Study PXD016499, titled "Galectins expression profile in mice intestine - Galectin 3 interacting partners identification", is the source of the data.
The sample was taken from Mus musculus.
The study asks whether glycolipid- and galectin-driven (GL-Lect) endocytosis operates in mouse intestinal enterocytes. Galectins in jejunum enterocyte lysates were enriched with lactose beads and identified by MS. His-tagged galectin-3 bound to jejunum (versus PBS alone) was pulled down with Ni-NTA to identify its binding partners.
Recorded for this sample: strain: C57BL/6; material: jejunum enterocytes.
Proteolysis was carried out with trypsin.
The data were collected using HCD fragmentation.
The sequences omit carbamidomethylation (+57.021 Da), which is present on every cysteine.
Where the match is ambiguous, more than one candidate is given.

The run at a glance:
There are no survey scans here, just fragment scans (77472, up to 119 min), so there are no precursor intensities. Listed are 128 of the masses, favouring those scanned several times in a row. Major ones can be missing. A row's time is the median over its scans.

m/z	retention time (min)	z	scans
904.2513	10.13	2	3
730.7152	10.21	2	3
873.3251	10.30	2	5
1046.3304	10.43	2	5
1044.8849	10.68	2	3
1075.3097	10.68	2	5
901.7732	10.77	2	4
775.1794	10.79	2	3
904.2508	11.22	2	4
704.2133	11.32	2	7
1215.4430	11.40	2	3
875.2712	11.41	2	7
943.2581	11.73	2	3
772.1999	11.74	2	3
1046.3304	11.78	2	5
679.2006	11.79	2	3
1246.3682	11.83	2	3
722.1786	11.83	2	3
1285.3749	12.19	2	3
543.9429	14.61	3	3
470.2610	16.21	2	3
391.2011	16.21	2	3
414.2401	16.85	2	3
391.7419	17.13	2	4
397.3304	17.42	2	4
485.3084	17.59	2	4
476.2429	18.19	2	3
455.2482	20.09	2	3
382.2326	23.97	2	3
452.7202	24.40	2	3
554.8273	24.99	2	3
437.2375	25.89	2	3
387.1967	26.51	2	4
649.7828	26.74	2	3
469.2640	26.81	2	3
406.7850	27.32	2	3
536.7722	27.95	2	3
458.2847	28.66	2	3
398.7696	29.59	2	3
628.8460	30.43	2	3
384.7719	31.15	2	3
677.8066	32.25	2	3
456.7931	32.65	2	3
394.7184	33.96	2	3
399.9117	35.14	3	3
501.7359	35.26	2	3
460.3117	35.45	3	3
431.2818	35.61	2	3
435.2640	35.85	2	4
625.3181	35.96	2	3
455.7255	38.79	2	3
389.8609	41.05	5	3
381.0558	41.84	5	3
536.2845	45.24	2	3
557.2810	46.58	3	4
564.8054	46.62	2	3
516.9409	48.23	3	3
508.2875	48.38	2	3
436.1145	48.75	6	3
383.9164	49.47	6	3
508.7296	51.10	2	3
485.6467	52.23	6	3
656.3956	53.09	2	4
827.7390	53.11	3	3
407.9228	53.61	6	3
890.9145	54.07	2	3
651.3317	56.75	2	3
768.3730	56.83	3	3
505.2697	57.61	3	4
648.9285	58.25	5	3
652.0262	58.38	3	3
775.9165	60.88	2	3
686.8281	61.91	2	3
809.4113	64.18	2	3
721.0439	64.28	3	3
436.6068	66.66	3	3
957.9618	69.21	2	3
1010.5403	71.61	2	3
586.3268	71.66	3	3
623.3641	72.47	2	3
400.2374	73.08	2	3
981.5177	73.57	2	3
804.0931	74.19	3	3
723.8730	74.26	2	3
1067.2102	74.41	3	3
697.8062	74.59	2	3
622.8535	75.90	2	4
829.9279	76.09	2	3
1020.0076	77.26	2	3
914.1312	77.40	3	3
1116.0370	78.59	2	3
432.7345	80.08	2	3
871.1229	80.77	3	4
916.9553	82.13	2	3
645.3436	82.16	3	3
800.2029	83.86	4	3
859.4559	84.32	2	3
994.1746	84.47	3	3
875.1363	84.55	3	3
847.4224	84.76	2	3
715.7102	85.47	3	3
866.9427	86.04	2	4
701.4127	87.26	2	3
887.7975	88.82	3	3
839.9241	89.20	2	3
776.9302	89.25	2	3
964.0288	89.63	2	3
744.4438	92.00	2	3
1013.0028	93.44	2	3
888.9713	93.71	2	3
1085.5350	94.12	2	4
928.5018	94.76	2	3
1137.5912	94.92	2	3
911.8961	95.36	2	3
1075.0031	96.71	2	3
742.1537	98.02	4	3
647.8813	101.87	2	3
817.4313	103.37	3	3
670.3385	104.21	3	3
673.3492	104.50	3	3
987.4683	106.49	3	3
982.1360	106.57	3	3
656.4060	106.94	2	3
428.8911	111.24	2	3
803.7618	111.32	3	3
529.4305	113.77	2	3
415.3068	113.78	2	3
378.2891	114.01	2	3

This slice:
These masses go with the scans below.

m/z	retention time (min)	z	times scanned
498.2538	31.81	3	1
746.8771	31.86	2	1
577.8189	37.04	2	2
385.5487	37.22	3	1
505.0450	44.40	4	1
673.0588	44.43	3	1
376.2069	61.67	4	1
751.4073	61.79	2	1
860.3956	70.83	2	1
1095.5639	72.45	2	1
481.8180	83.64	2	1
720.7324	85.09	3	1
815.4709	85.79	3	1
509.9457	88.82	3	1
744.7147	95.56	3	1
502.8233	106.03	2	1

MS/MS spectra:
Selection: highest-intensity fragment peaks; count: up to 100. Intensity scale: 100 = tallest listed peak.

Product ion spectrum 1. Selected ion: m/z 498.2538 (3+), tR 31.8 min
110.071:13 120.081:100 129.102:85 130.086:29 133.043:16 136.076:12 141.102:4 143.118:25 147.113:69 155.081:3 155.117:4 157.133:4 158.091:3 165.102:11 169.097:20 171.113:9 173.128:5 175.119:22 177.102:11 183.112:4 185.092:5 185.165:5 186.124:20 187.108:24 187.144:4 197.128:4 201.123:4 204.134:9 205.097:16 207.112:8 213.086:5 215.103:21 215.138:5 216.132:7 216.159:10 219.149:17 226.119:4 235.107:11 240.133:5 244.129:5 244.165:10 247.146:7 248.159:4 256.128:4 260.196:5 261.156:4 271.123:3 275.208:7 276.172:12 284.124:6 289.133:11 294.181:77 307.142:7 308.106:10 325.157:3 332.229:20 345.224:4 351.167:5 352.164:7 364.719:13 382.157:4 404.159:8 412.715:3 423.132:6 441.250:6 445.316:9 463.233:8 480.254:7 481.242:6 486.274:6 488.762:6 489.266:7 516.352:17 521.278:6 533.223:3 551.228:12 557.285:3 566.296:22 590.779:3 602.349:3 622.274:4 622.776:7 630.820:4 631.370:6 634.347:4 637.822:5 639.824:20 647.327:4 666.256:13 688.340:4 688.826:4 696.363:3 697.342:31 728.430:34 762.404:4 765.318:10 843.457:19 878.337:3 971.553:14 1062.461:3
Match: VDFCKDPDAIGKK - 0.99
Peak labels: 120.081: imm F | 129.102: y1-H2O | 130.086: y1-NH3 | 133.043: imm C(cam) | 143.118: int IG-CO | 147.113: y1 | 171.113: int IG | 185.092: int DP-CO | 186.124: int GK | 187.108: a2 | 213.086: int DP | 215.103: b2 | 216.132: int KD-CO | 244.129: int KD | 275.208: y2 | 284.124: int PDA | 289.133: int CK | 308.106: int FC | 332.229: y3 | 364.719: y7^2 | 404.159: int CKD | 423.132: int DFC | 445.316: y4 | 516.352: y5 | 551.228: int DFCK | 557.285: y10-H2O^2 | 566.296: y10^2 | 630.820: y11-H2O^2 | 639.824: y11^2 | 688.340: y12-H2O^2 | 688.826: y12-NH3^2 | 697.342: y12^2 | 728.430: y7 | 765.318: b6 | 843.457: y8 | 971.553: y9

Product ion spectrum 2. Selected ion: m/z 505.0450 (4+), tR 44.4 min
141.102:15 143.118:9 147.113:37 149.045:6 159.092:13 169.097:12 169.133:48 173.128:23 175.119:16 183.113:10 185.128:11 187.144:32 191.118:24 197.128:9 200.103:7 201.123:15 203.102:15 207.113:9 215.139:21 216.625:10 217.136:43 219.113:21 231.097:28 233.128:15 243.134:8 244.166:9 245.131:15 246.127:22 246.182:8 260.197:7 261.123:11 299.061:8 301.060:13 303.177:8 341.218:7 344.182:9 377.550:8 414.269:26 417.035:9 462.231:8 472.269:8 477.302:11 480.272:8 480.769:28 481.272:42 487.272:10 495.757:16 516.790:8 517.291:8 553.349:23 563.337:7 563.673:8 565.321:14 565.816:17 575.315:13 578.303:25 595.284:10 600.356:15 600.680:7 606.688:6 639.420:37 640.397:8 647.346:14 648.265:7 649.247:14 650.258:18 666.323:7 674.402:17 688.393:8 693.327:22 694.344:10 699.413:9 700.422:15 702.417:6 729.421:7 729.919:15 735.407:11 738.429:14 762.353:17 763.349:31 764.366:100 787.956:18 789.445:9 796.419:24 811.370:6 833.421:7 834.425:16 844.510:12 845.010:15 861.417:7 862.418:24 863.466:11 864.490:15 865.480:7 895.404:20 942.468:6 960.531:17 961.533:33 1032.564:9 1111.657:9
Match: VTELVQHVTGWKPKPGLK - 0.99
Peak labels: 147.113: y1 | 159.092: imm W | 173.128: a2 | 183.113: b2-H2O | 201.123: b2 | 260.197: y2 | 414.269: y4 | 477.302: y8^2 | 495.757: b9-NH3^2 | 563.337: y15^3 | 563.673: y15^3 isotope | 639.420: y6 | 674.402: y12^2 | 729.421: y13-H2O^2 | 729.919: y13-NH3^2 | 738.429: y13^2 | 787.956: y14^2 | 844.510: y15^2 | 845.010: y15^2 isotope | 1111.657: y10
Another precursor seems to contribute: LMADFQAGR [z=2] - 175.119: y1 | 245.131: b2 | 303.177: y3 | 578.303: y5 | 693.327: y6 | 764.366: y7 | 895.404: y8

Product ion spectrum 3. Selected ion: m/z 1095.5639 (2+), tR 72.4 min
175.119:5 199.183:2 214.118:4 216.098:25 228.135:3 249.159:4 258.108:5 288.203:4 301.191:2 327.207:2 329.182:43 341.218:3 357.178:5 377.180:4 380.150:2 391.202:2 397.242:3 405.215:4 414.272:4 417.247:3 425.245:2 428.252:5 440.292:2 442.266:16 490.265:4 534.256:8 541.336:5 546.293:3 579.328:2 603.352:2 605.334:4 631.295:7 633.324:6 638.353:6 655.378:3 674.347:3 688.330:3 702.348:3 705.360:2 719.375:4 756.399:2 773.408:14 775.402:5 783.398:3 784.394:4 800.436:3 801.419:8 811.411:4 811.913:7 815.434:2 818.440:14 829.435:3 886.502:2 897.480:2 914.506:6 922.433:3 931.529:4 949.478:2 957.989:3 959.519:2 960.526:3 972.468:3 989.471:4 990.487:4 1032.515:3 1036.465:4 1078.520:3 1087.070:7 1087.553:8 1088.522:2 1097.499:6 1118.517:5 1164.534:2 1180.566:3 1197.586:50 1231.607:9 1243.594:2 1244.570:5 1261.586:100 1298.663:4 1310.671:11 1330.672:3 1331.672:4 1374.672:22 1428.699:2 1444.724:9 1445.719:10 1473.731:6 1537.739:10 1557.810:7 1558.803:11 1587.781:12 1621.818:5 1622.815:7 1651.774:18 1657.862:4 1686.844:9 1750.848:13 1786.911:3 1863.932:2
Match: YLQEVINVLETDGHFREK - 0.90
Peak labels: 249.159: a2 | 405.215: b3 | 534.256: b4 | 579.328: y4 | 605.334: a5 | 633.324: b5 | 773.408: y6 | 931.529: a8 | 949.478: b16-NH3^2 | 957.989: b16^2 | 959.519: b8 | 972.468: y8-NH3 | 989.471: y8 | 1087.070: precursor-NH3^2 | 1118.517: y9 | 1231.607: y10 | 1330.672: y11 | 1331.672: y11 isotope | 1444.724: y12 | 1445.719: y12 isotope | 1557.810: y13 | 1558.803: y13 isotope

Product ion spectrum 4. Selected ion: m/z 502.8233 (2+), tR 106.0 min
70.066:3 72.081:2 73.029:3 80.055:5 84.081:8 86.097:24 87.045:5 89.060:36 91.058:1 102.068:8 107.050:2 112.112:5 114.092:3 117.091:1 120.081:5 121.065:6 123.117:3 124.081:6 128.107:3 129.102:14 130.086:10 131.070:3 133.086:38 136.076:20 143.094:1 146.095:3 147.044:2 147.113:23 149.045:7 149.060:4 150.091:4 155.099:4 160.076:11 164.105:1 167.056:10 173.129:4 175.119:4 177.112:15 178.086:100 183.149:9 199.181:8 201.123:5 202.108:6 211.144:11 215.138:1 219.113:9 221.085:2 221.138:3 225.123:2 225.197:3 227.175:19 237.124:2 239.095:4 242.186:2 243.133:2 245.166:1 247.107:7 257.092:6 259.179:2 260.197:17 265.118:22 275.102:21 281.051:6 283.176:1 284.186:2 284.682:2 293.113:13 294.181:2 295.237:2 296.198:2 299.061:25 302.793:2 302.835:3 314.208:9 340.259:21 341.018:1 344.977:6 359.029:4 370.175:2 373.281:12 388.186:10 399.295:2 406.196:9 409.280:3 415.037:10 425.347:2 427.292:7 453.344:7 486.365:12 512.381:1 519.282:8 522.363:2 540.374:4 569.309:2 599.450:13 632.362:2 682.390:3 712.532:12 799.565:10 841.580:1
Match: (+42.01)-YSLLLLLK - 0.85
Peak labels: 84.081: imm K-NH3 | 86.097: imm L/I | 129.102: y1-H2O | 130.086: y1-NH3 | 136.076: imm Y | 147.113: y1 | 173.129: int SL-CO | 178.086: a1 | 199.181: int LL-CO | 201.123: int SL | 227.175: int LL | 242.186: y2-H2O | 260.197: y2 | 265.118: a2 | 275.102: b2-H2O | 293.113: b2 | 296.198: int SLL-H2O | 314.208: int SLL | 340.259: int LLL | 373.281: y3 | 388.186: b3-H2O | 406.196: b3 | 427.292: int SLLL | 453.344: int LLLL | 486.365: y4 | 519.282: b4 | 599.450: y5 | 632.362: b5 | 712.532: y6 | 799.565: y7

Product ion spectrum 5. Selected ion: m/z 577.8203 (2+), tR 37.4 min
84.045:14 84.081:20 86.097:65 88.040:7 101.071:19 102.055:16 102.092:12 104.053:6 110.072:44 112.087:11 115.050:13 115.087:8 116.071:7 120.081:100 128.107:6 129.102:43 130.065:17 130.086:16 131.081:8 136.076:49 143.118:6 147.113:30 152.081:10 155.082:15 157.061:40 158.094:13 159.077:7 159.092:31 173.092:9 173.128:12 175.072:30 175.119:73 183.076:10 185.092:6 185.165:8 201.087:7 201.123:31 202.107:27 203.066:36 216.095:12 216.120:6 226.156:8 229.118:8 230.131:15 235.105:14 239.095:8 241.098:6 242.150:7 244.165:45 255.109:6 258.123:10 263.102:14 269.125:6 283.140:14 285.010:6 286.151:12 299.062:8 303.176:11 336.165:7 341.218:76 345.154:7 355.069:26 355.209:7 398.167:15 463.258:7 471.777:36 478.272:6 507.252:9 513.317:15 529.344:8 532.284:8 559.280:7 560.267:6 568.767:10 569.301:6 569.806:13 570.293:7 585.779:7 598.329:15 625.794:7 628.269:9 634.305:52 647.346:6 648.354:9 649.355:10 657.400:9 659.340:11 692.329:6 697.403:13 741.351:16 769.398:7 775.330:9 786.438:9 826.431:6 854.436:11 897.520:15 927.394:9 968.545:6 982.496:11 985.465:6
Match: WASLVTAAHAK - 0.99
Peak labels: 84.081: imm K-NH3 | 86.097: imm L/I | 110.072: imm H | 129.102: y1-H2O | 130.086: y1-NH3 | 147.113: y1 | 159.092: imm W | 201.123: y2-NH3 | 230.131: a2 | 258.123: b2 | 345.154: b3 | 355.209: y3 | 569.301: precursor-NH3^2 | 598.329: y6 | 697.403: y7 | 897.520: y9 | 968.545: y10

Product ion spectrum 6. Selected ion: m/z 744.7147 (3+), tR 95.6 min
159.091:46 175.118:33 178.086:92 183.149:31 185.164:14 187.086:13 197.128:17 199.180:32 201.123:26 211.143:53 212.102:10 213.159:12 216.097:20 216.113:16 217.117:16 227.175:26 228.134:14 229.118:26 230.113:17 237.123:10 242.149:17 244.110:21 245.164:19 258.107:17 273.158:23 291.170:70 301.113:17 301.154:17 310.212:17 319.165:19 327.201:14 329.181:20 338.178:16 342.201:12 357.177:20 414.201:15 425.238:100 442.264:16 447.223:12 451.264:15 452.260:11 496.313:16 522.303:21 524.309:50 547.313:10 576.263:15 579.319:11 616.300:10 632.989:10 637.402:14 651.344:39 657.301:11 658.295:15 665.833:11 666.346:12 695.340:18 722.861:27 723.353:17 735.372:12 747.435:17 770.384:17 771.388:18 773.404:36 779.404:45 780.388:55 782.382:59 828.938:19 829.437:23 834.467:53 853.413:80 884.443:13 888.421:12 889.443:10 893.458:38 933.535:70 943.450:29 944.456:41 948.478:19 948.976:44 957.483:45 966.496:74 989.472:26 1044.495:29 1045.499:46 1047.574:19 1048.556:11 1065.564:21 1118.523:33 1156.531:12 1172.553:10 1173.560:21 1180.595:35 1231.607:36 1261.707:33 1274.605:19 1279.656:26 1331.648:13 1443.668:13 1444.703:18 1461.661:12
Match: (+42.01)-YLQEVINVLETDGHFREK - 0.50
Peak labels: 178.086: a1 | 291.170: a2 | 301.154: b2-H2O | 319.165: b2 | 327.201: int VIN | 342.201: int EVI | 357.177: int QEV | 447.223: b3 | 576.263: b4 | 579.319: y4 | 616.300: y10^2 | 658.295: b5-NH3 | 665.833: y11^2 | 722.861: y12^2 | 770.384: y13-H2O^2 | 771.388: b6-NH3 | 773.404: y6 | 779.404: y13^2 | 828.938: y14^2 | 829.437: y14^2 isotope | 884.443: b7-H2O | 888.421: y7 | 893.458: y15^2 | 948.478: y16-H2O^2 | 948.976: y16-NH3^2 | 957.483: y16^2 | 989.472: y8 | 1118.523: y9 | 1231.607: y10 | 1444.703: y12

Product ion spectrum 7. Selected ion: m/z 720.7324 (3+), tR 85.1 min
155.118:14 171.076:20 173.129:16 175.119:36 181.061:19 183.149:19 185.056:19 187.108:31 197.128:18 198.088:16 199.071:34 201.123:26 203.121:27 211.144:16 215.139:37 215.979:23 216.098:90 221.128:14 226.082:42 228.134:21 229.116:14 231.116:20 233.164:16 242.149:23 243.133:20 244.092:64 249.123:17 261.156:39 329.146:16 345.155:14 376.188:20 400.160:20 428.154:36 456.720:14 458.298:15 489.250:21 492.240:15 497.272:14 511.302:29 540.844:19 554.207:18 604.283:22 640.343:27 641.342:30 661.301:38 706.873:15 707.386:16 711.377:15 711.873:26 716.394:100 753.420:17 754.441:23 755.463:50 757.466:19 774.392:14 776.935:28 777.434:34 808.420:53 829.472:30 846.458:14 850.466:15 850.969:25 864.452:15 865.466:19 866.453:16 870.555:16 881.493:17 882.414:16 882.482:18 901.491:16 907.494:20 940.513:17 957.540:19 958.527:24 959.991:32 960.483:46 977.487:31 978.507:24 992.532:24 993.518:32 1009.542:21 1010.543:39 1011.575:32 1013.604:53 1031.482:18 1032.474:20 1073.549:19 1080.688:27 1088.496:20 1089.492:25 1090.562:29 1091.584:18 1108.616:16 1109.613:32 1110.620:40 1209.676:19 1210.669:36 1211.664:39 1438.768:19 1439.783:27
Match: QQPHLLEMLIQLPANSVTK - 0.90
Peak labels: 489.250: b8^2 | 716.394: y7 | 829.472: y8 | 846.458: b7 | 907.494: b16^2 | 940.513: y9-NH3 | 957.540: y9 | 977.487: b8 | 1073.549: b9-NH3 | 1090.562: b9
Another precursor seems to contribute: NENTFLDLTVQQIEHLNK [z=3] - 244.092: b2 | 261.156: y2 | 511.302: y4 | 640.343: y5 | 1009.542: y8 | 1108.616: y9

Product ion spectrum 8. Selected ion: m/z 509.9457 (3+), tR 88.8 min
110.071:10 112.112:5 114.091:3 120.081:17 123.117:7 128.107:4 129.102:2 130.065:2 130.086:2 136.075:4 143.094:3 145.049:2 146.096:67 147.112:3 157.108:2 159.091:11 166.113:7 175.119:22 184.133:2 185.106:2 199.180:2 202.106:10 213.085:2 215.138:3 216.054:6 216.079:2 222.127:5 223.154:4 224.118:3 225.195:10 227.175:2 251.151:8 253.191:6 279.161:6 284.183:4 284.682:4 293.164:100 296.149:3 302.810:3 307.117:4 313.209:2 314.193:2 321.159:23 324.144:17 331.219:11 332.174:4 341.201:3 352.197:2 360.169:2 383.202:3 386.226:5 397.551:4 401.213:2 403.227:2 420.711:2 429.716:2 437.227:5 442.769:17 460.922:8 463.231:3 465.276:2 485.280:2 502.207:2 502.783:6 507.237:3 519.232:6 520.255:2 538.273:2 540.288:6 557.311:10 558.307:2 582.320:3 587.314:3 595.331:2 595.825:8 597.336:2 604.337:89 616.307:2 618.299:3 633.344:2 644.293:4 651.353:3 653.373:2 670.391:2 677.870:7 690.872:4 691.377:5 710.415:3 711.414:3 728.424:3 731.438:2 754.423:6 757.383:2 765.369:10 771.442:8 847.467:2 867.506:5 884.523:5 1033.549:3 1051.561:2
Match: (+26.02)-FFWHLTLPERR - 0.85
Peak labels: 110.071: imm H | 120.081: imm F | 146.096: a1 | 157.108: y1-H2O | 159.091: imm W | 166.113: y2^2 | 175.119: y1 | 215.138: int LT | 223.154: int HL-CO | 251.151: int HL | 279.161: y4^2 | 293.164: a2 | 296.149: int WH-CO | 313.209: y2-H2O | 314.193: y2-NH3 | 321.159: b2 | 324.144: int WH | 331.219: y2 | 341.201: y8^3 | 352.197: int HLT | 383.202: int PER | 386.226: y6^2 | 403.227: y9^3 | 420.711: b6-H2O^2 | 429.716: b6^2 | 437.227: int WHL | 442.769: y7^2 | 502.783: y8-NH3^2 | 507.237: b3 | 538.273: int WHLT | 540.288: y4-NH3 | 557.311: y4 | 595.331: y9-H2O^2 | 595.825: y9-NH3^2 | 604.337: y9^2 | 644.293: b4 | 653.373: y5-NH3 | 670.391: y5 | 677.870: y10^2 | 754.423: y6-NH3 | 757.383: b5 | 771.442: y6 | 867.506: y7-NH3 | 884.523: y7

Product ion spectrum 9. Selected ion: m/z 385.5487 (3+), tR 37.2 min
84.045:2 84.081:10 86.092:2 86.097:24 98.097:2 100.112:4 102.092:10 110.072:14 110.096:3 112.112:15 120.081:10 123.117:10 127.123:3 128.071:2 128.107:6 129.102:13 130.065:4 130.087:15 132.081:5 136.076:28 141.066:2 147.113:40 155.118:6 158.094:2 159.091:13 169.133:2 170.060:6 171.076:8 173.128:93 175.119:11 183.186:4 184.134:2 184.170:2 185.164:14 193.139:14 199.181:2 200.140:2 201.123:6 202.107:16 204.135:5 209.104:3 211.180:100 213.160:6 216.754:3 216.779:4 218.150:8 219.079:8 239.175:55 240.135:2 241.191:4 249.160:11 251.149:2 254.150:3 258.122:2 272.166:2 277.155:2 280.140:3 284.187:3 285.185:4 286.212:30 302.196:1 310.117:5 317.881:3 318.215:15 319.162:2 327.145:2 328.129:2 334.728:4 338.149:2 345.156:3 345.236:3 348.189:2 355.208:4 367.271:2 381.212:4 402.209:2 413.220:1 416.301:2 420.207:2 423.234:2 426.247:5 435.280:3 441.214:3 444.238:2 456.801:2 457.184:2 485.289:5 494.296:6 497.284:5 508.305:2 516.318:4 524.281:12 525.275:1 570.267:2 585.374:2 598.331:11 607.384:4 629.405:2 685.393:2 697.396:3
Same neutral mass as scan 5, at another charge and at about the same time. The peaks in common include that scan's b2, b3, y1, y3, y6 and y7.
Match: WASLVTAAHAK - 0.99
Peak labels: 84.081: imm K-NH3 | 86.097: imm L/I | 110.072: imm H | 129.102: y1-H2O | 130.087: y1-NH3 | 147.113: y1 | 159.091: imm W | 200.140: y2-H2O | 201.123: y2-NH3 | 218.150: y2 | 258.122: b2 | 327.145: b3-H2O | 345.156: b3 | 355.208: y3 | 426.247: y4 | 497.284: y5 | 598.331: y6 | 697.396: y7

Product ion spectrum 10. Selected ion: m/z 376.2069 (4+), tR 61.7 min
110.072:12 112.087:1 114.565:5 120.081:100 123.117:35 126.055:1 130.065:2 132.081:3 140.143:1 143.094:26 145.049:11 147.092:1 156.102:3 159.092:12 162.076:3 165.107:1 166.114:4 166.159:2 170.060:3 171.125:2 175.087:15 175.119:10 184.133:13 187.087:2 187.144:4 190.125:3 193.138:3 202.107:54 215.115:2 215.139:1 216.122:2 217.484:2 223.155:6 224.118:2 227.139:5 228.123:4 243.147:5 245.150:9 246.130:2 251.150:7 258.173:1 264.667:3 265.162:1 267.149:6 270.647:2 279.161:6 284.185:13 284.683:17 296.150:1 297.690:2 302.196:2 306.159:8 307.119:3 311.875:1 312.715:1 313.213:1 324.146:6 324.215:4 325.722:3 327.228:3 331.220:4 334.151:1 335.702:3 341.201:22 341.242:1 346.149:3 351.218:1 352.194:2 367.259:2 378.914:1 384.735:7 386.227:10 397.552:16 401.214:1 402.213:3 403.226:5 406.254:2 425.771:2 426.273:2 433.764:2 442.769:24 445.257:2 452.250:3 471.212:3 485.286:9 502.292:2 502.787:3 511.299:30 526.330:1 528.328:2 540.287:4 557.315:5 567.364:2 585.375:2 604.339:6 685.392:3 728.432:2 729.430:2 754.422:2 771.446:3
Against scan 8, this peptide measures about 26.02 Da lighter. Shared peaks include scan 8's y4, y4^2, y6, y6^2, y7^2, y8^3, y9^2 and y9^3.
Match: FFWHLTLPERR - 0.99
Peak labels: 110.072: imm H | 112.087: imm R-NH3 | 120.081: imm F | 159.092: imm W | 166.114: y2^2 | 175.119: y1 | 187.144: int LT-CO | 215.139: int LT | 223.155: int HL-CO | 251.150: int HL | 267.149: a2 | 270.647: y4-NH3^2 | 279.161: y4^2 | 296.150: int WH-CO | 324.146: int WH | 331.220: y2 | 335.702: y5^2 | 341.201: y8^3 | 386.227: y6^2 | 403.226: y9^3 | 433.764: y7-H2O^2 | 442.769: y7^2 | 452.250: y10^3 | 471.212: int FWH | 502.292: y8-H2O^2 | 502.787: y8-NH3^2 | 511.299: y8^2 | 540.287: y4-NH3 | 557.315: y4 | 604.339: y9^2 | 754.422: y6-NH3 | 771.446: y6

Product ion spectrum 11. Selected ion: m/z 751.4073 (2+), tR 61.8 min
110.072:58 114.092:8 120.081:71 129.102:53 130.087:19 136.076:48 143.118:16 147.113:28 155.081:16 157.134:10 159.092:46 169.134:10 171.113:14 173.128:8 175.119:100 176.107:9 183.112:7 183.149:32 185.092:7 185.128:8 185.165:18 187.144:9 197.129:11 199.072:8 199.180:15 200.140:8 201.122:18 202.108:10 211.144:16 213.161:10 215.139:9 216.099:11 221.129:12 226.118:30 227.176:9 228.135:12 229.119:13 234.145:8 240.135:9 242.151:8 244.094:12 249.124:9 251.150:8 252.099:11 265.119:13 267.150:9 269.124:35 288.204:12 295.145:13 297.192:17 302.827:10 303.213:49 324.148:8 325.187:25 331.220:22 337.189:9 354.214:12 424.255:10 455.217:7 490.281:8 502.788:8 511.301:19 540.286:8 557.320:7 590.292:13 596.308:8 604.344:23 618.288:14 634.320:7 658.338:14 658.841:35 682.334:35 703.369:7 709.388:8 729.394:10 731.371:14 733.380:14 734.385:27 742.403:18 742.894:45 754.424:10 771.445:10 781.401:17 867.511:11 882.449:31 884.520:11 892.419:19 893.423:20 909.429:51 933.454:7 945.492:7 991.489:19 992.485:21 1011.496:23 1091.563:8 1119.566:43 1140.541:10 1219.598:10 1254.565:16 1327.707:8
The same neutral mass as scan 10, in a different charge state and at about the same time. Recurring here: scan 10's y1, y2, y4, y6, y8^2 and y9^2.
Match: FFWHLTLPERR - 0.99
Peak labels: 110.072: imm H | 120.081: imm F | 159.092: imm W | 175.119: y1 | 267.150: a2 | 295.145: b2 | 331.220: y2 | 502.788: y8-NH3^2 | 511.301: y8^2 | 540.286: y4-NH3 | 557.320: y4 | 590.292: a4 | 604.344: y9^2 | 618.288: b4 | 731.371: b5 | 742.403: precursor-H2O^2 | 742.894: precursor-NH3^2 | 754.424: y6-NH3 | 771.445: y6 | 867.511: y7-NH3 | 884.520: y7 | 945.492: b7 | 1327.707: b10

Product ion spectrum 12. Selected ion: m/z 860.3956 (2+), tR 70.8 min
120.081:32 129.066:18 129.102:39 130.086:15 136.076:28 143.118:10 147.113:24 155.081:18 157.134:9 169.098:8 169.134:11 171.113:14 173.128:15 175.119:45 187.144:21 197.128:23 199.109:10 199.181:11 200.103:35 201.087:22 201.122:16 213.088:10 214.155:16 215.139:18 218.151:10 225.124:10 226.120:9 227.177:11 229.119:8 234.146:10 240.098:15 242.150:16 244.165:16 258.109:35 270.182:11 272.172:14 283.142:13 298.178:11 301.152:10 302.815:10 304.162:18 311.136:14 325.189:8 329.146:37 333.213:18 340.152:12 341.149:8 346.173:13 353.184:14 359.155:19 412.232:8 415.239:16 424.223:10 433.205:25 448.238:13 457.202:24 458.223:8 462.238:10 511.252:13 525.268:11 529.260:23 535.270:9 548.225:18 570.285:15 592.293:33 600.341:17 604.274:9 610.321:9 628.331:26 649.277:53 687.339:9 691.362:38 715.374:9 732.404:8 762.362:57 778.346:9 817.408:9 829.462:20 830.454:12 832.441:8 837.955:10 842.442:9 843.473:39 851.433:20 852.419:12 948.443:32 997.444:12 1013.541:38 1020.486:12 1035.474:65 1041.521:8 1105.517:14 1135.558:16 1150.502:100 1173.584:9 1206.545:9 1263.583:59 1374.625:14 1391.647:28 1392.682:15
Match: AGAEQLDSWLTDEER - 0.99
Peak labels: 129.066: b2 | 175.119: y1 | 200.103: b3 | 240.098: int GAE-H2O | 258.109: int GAE | 301.152: a4 | 304.162: y2 | 311.136: b4-H2O | 329.146: b4 | 433.205: y3 | 457.202: b5 | 548.225: y4 | 570.285: b6 | 649.277: y5 | 762.362: y6 | 948.443: y7 | 1035.474: y8 | 1150.502: y9 | 1263.583: y10 | 1374.625: y11-NH3 | 1391.647: y11

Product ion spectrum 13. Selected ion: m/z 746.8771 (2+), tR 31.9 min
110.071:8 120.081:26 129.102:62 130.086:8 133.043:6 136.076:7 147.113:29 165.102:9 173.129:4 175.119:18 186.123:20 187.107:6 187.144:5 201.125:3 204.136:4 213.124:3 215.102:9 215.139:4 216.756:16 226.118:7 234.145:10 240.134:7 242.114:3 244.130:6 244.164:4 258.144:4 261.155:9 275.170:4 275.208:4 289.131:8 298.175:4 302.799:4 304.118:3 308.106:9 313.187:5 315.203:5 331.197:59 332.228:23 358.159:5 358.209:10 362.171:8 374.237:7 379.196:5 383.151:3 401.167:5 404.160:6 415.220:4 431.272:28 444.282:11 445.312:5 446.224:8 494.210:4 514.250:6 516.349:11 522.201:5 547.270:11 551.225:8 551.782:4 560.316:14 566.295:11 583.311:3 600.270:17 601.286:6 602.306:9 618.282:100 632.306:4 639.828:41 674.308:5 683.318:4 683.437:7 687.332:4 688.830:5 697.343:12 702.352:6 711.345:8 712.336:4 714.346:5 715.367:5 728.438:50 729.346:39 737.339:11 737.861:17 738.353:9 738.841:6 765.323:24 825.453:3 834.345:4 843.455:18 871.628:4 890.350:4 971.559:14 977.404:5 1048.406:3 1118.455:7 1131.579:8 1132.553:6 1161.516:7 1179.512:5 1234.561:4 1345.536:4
Same neutral mass as scan 1, at another charge and at about the same time. Shared peaks include that scan's y4, y5, y7, y8, y9, y10^2, y11^2 and y12^2.
Match: VDFCKDPDAIGKK - 0.99
Peak labels: 120.081: imm F | 129.102: y1-H2O | 130.086: y1-NH3 | 133.043: imm C(cam) | 147.113: y1 | 187.107: a2 | 215.102: b2 | 275.208: y2 | 315.203: y3-NH3 | 332.228: y3 | 362.171: b3 | 404.160: int CKD | 445.312: y4 | 494.210: a4 | 516.349: y5 | 522.201: b4 | 551.225: int DFCK | 566.295: y10^2 | 639.828: y11^2 | 688.830: y12-NH3^2 | 697.343: y12^2 | 728.438: y7 | 765.323: b6 | 825.453: y8-H2O | 843.455: y8 | 971.559: y9 | 977.404: b8 | 1131.579: y10 | 1161.516: b10

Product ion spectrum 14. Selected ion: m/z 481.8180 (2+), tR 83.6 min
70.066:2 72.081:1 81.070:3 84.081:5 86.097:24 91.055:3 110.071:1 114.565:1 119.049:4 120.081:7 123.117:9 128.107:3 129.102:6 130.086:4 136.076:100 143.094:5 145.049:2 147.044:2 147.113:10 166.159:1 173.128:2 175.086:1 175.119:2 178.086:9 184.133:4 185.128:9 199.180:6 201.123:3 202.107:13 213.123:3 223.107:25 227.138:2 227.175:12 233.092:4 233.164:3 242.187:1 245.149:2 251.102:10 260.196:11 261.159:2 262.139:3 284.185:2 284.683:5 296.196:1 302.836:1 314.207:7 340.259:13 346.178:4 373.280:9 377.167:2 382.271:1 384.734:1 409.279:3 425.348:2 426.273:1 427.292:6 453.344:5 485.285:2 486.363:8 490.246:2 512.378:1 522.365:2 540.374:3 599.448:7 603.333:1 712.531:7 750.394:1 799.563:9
Against scan 4, the neutral mass is about 42.01 Da lighter. The peaks in common include that scan's y1, y2, y3, y4, y5, y6 and y7. Shifted by that mass: that scan's b2 to 251.102.
Match: YSLLLLLK - 0.99
Peak labels: 84.081: imm K-NH3 | 86.097: imm L/I | 129.102: y1-H2O | 130.086: y1-NH3 | 136.076: imm Y | 147.113: y1 | 173.128: int SL-CO | 199.180: int LL-CO | 201.123: int SL | 223.107: a2 | 227.175: int LL | 233.092: b2-H2O | 242.187: y2-H2O | 251.102: b2 | 260.196: y2 | 296.196: int SLL-H2O | 314.207: int SLL | 340.259: int LLL | 346.178: b3-H2O | 373.280: y3 | 427.292: int SLLL | 453.344: int LLLL | 486.363: y4 | 599.448: y5 | 712.531: y6 | 799.563: y7

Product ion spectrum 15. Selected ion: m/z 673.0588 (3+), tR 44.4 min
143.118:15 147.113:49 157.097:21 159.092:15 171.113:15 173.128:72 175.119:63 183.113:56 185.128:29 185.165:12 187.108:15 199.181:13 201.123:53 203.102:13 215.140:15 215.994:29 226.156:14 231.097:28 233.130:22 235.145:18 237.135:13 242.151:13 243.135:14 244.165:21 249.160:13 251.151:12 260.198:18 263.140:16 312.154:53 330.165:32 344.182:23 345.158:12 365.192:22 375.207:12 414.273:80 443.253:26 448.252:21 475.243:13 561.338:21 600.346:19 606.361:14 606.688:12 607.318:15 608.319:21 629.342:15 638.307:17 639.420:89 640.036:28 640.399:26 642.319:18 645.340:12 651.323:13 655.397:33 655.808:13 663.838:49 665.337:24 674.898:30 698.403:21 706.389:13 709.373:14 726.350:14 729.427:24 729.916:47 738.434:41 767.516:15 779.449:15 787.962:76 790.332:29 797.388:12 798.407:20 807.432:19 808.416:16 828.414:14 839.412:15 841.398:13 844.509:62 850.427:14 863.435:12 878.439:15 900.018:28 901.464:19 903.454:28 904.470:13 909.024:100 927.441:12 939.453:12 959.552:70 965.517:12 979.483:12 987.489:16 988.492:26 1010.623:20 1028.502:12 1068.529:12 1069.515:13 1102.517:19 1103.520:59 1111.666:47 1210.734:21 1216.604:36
Same neutral mass as scan 2, at another charge and at about the same time. The peaks in common include that scan's y1, y2, y4, y6, y10, y13^2, y14^2 and y15^2.
Match: VTELVQHVTGWKPKPGLK - 0.99
Peak labels: 143.118: int GL-CO | 147.113: y1 | 159.092: imm W | 171.113: int GL | 173.128: a2 | 183.113: b2-H2O | 201.123: b2 | 203.102: int TE-CO | 215.140: int EL-CO | 226.156: int KP | 231.097: int TE | 237.135: int HV | 243.135: int EL | 260.198: y2 | 312.154: b3-H2O | 330.165: b3 | 344.182: int TEL | 345.158: int TGW | 365.192: int VQH | 414.273: y4 | 443.253: b4 | 639.420: y6 | 640.036: y17^3 | 729.427: y13-H2O^2 | 729.916: y13-NH3^2 | 738.434: y13^2 | 767.516: y7 | 779.449: y14-NH3^2 | 787.962: y14^2 | 807.432: b7 | 844.509: y15^2 | 900.018: y16-H2O^2 | 909.024: y16^2 | 959.552: y17^2 | 1010.623: y9 | 1111.666: y10 | 1210.734: y11

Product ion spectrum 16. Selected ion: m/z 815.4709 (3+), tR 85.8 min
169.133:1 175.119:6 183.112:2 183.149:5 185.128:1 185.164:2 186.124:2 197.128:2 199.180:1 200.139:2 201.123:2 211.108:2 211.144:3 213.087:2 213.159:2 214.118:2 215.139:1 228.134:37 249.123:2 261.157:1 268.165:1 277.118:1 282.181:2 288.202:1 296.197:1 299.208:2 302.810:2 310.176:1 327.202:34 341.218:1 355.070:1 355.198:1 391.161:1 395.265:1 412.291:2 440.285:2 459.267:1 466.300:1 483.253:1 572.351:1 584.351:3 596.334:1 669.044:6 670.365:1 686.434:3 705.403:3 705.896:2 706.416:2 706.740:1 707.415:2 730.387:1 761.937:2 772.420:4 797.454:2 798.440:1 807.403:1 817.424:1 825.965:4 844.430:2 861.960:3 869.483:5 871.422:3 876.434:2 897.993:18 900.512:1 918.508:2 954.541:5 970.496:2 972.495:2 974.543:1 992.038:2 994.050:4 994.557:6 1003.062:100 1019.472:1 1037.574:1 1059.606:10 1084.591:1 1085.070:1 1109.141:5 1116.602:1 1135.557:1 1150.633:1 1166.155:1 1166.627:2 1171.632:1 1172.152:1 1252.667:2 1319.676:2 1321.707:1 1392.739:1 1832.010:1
Match: INVLPLGSGAIAGNPLGVDRELLR - 0.99
Peak labels: 175.119: y1 | 183.149: int LP-CO | 185.128: int AI | 185.164: int VL-CO | 186.124: int NV-CO | 200.139: a2 | 211.108: b2-NH3 | 211.144: int LP | 213.159: int VL | 214.118: int NV | 228.134: b2 | 268.165: int PLG | 288.202: y2 | 299.208: a3 | 310.176: b3-NH3 | 327.202: b3 | 355.198: int PLGS | 412.291: a4 | 440.285: b4 | 483.253: int PLGSGA | 584.351: y10^2 | 686.434: y5 | 705.403: y13^2 | 706.740: y21^3 | 761.937: y14^2 | 797.454: y15^2 | 825.965: y16^2 | 869.483: y17^2 | 897.993: y18^2 | 954.541: y19^2 | 994.050: y20-H2O^2 | 994.557: y20-NH3^2 | 1003.062: y20^2 | 1059.606: y21^2 | 1109.141: y22^2 | 1166.155: y23^2 | 1321.707: y12-NH3

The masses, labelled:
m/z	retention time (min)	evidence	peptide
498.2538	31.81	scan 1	VDFCKDPDAIGKK
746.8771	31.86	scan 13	VDFCKDPDAIGKK
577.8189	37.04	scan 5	WASLVTAAHAK
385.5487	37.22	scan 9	WASLVTAAHAK
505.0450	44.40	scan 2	VTELVQHVTGWKPKPGLK
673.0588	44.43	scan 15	VTELVQHVTGWKPKPGLK
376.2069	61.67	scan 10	FFWHLTLPERR
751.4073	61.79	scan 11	FFWHLTLPERR
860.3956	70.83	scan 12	AGAEQLDSWLTDEER
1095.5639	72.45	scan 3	YLQEVINVLETDGHFREK
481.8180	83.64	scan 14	YSLLLLLK
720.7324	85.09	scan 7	QQPHLLEMLIQLPANSVTK
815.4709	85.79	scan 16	INVLPLGSGAIAGNPLGVDRELLR
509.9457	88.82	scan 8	(+26.02)-FFWHLTLPERR
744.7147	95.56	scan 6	(+42.01)-YLQEVINVLETDGHFREK (only a guess)
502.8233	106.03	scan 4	(+42.01)-YSLLLLLK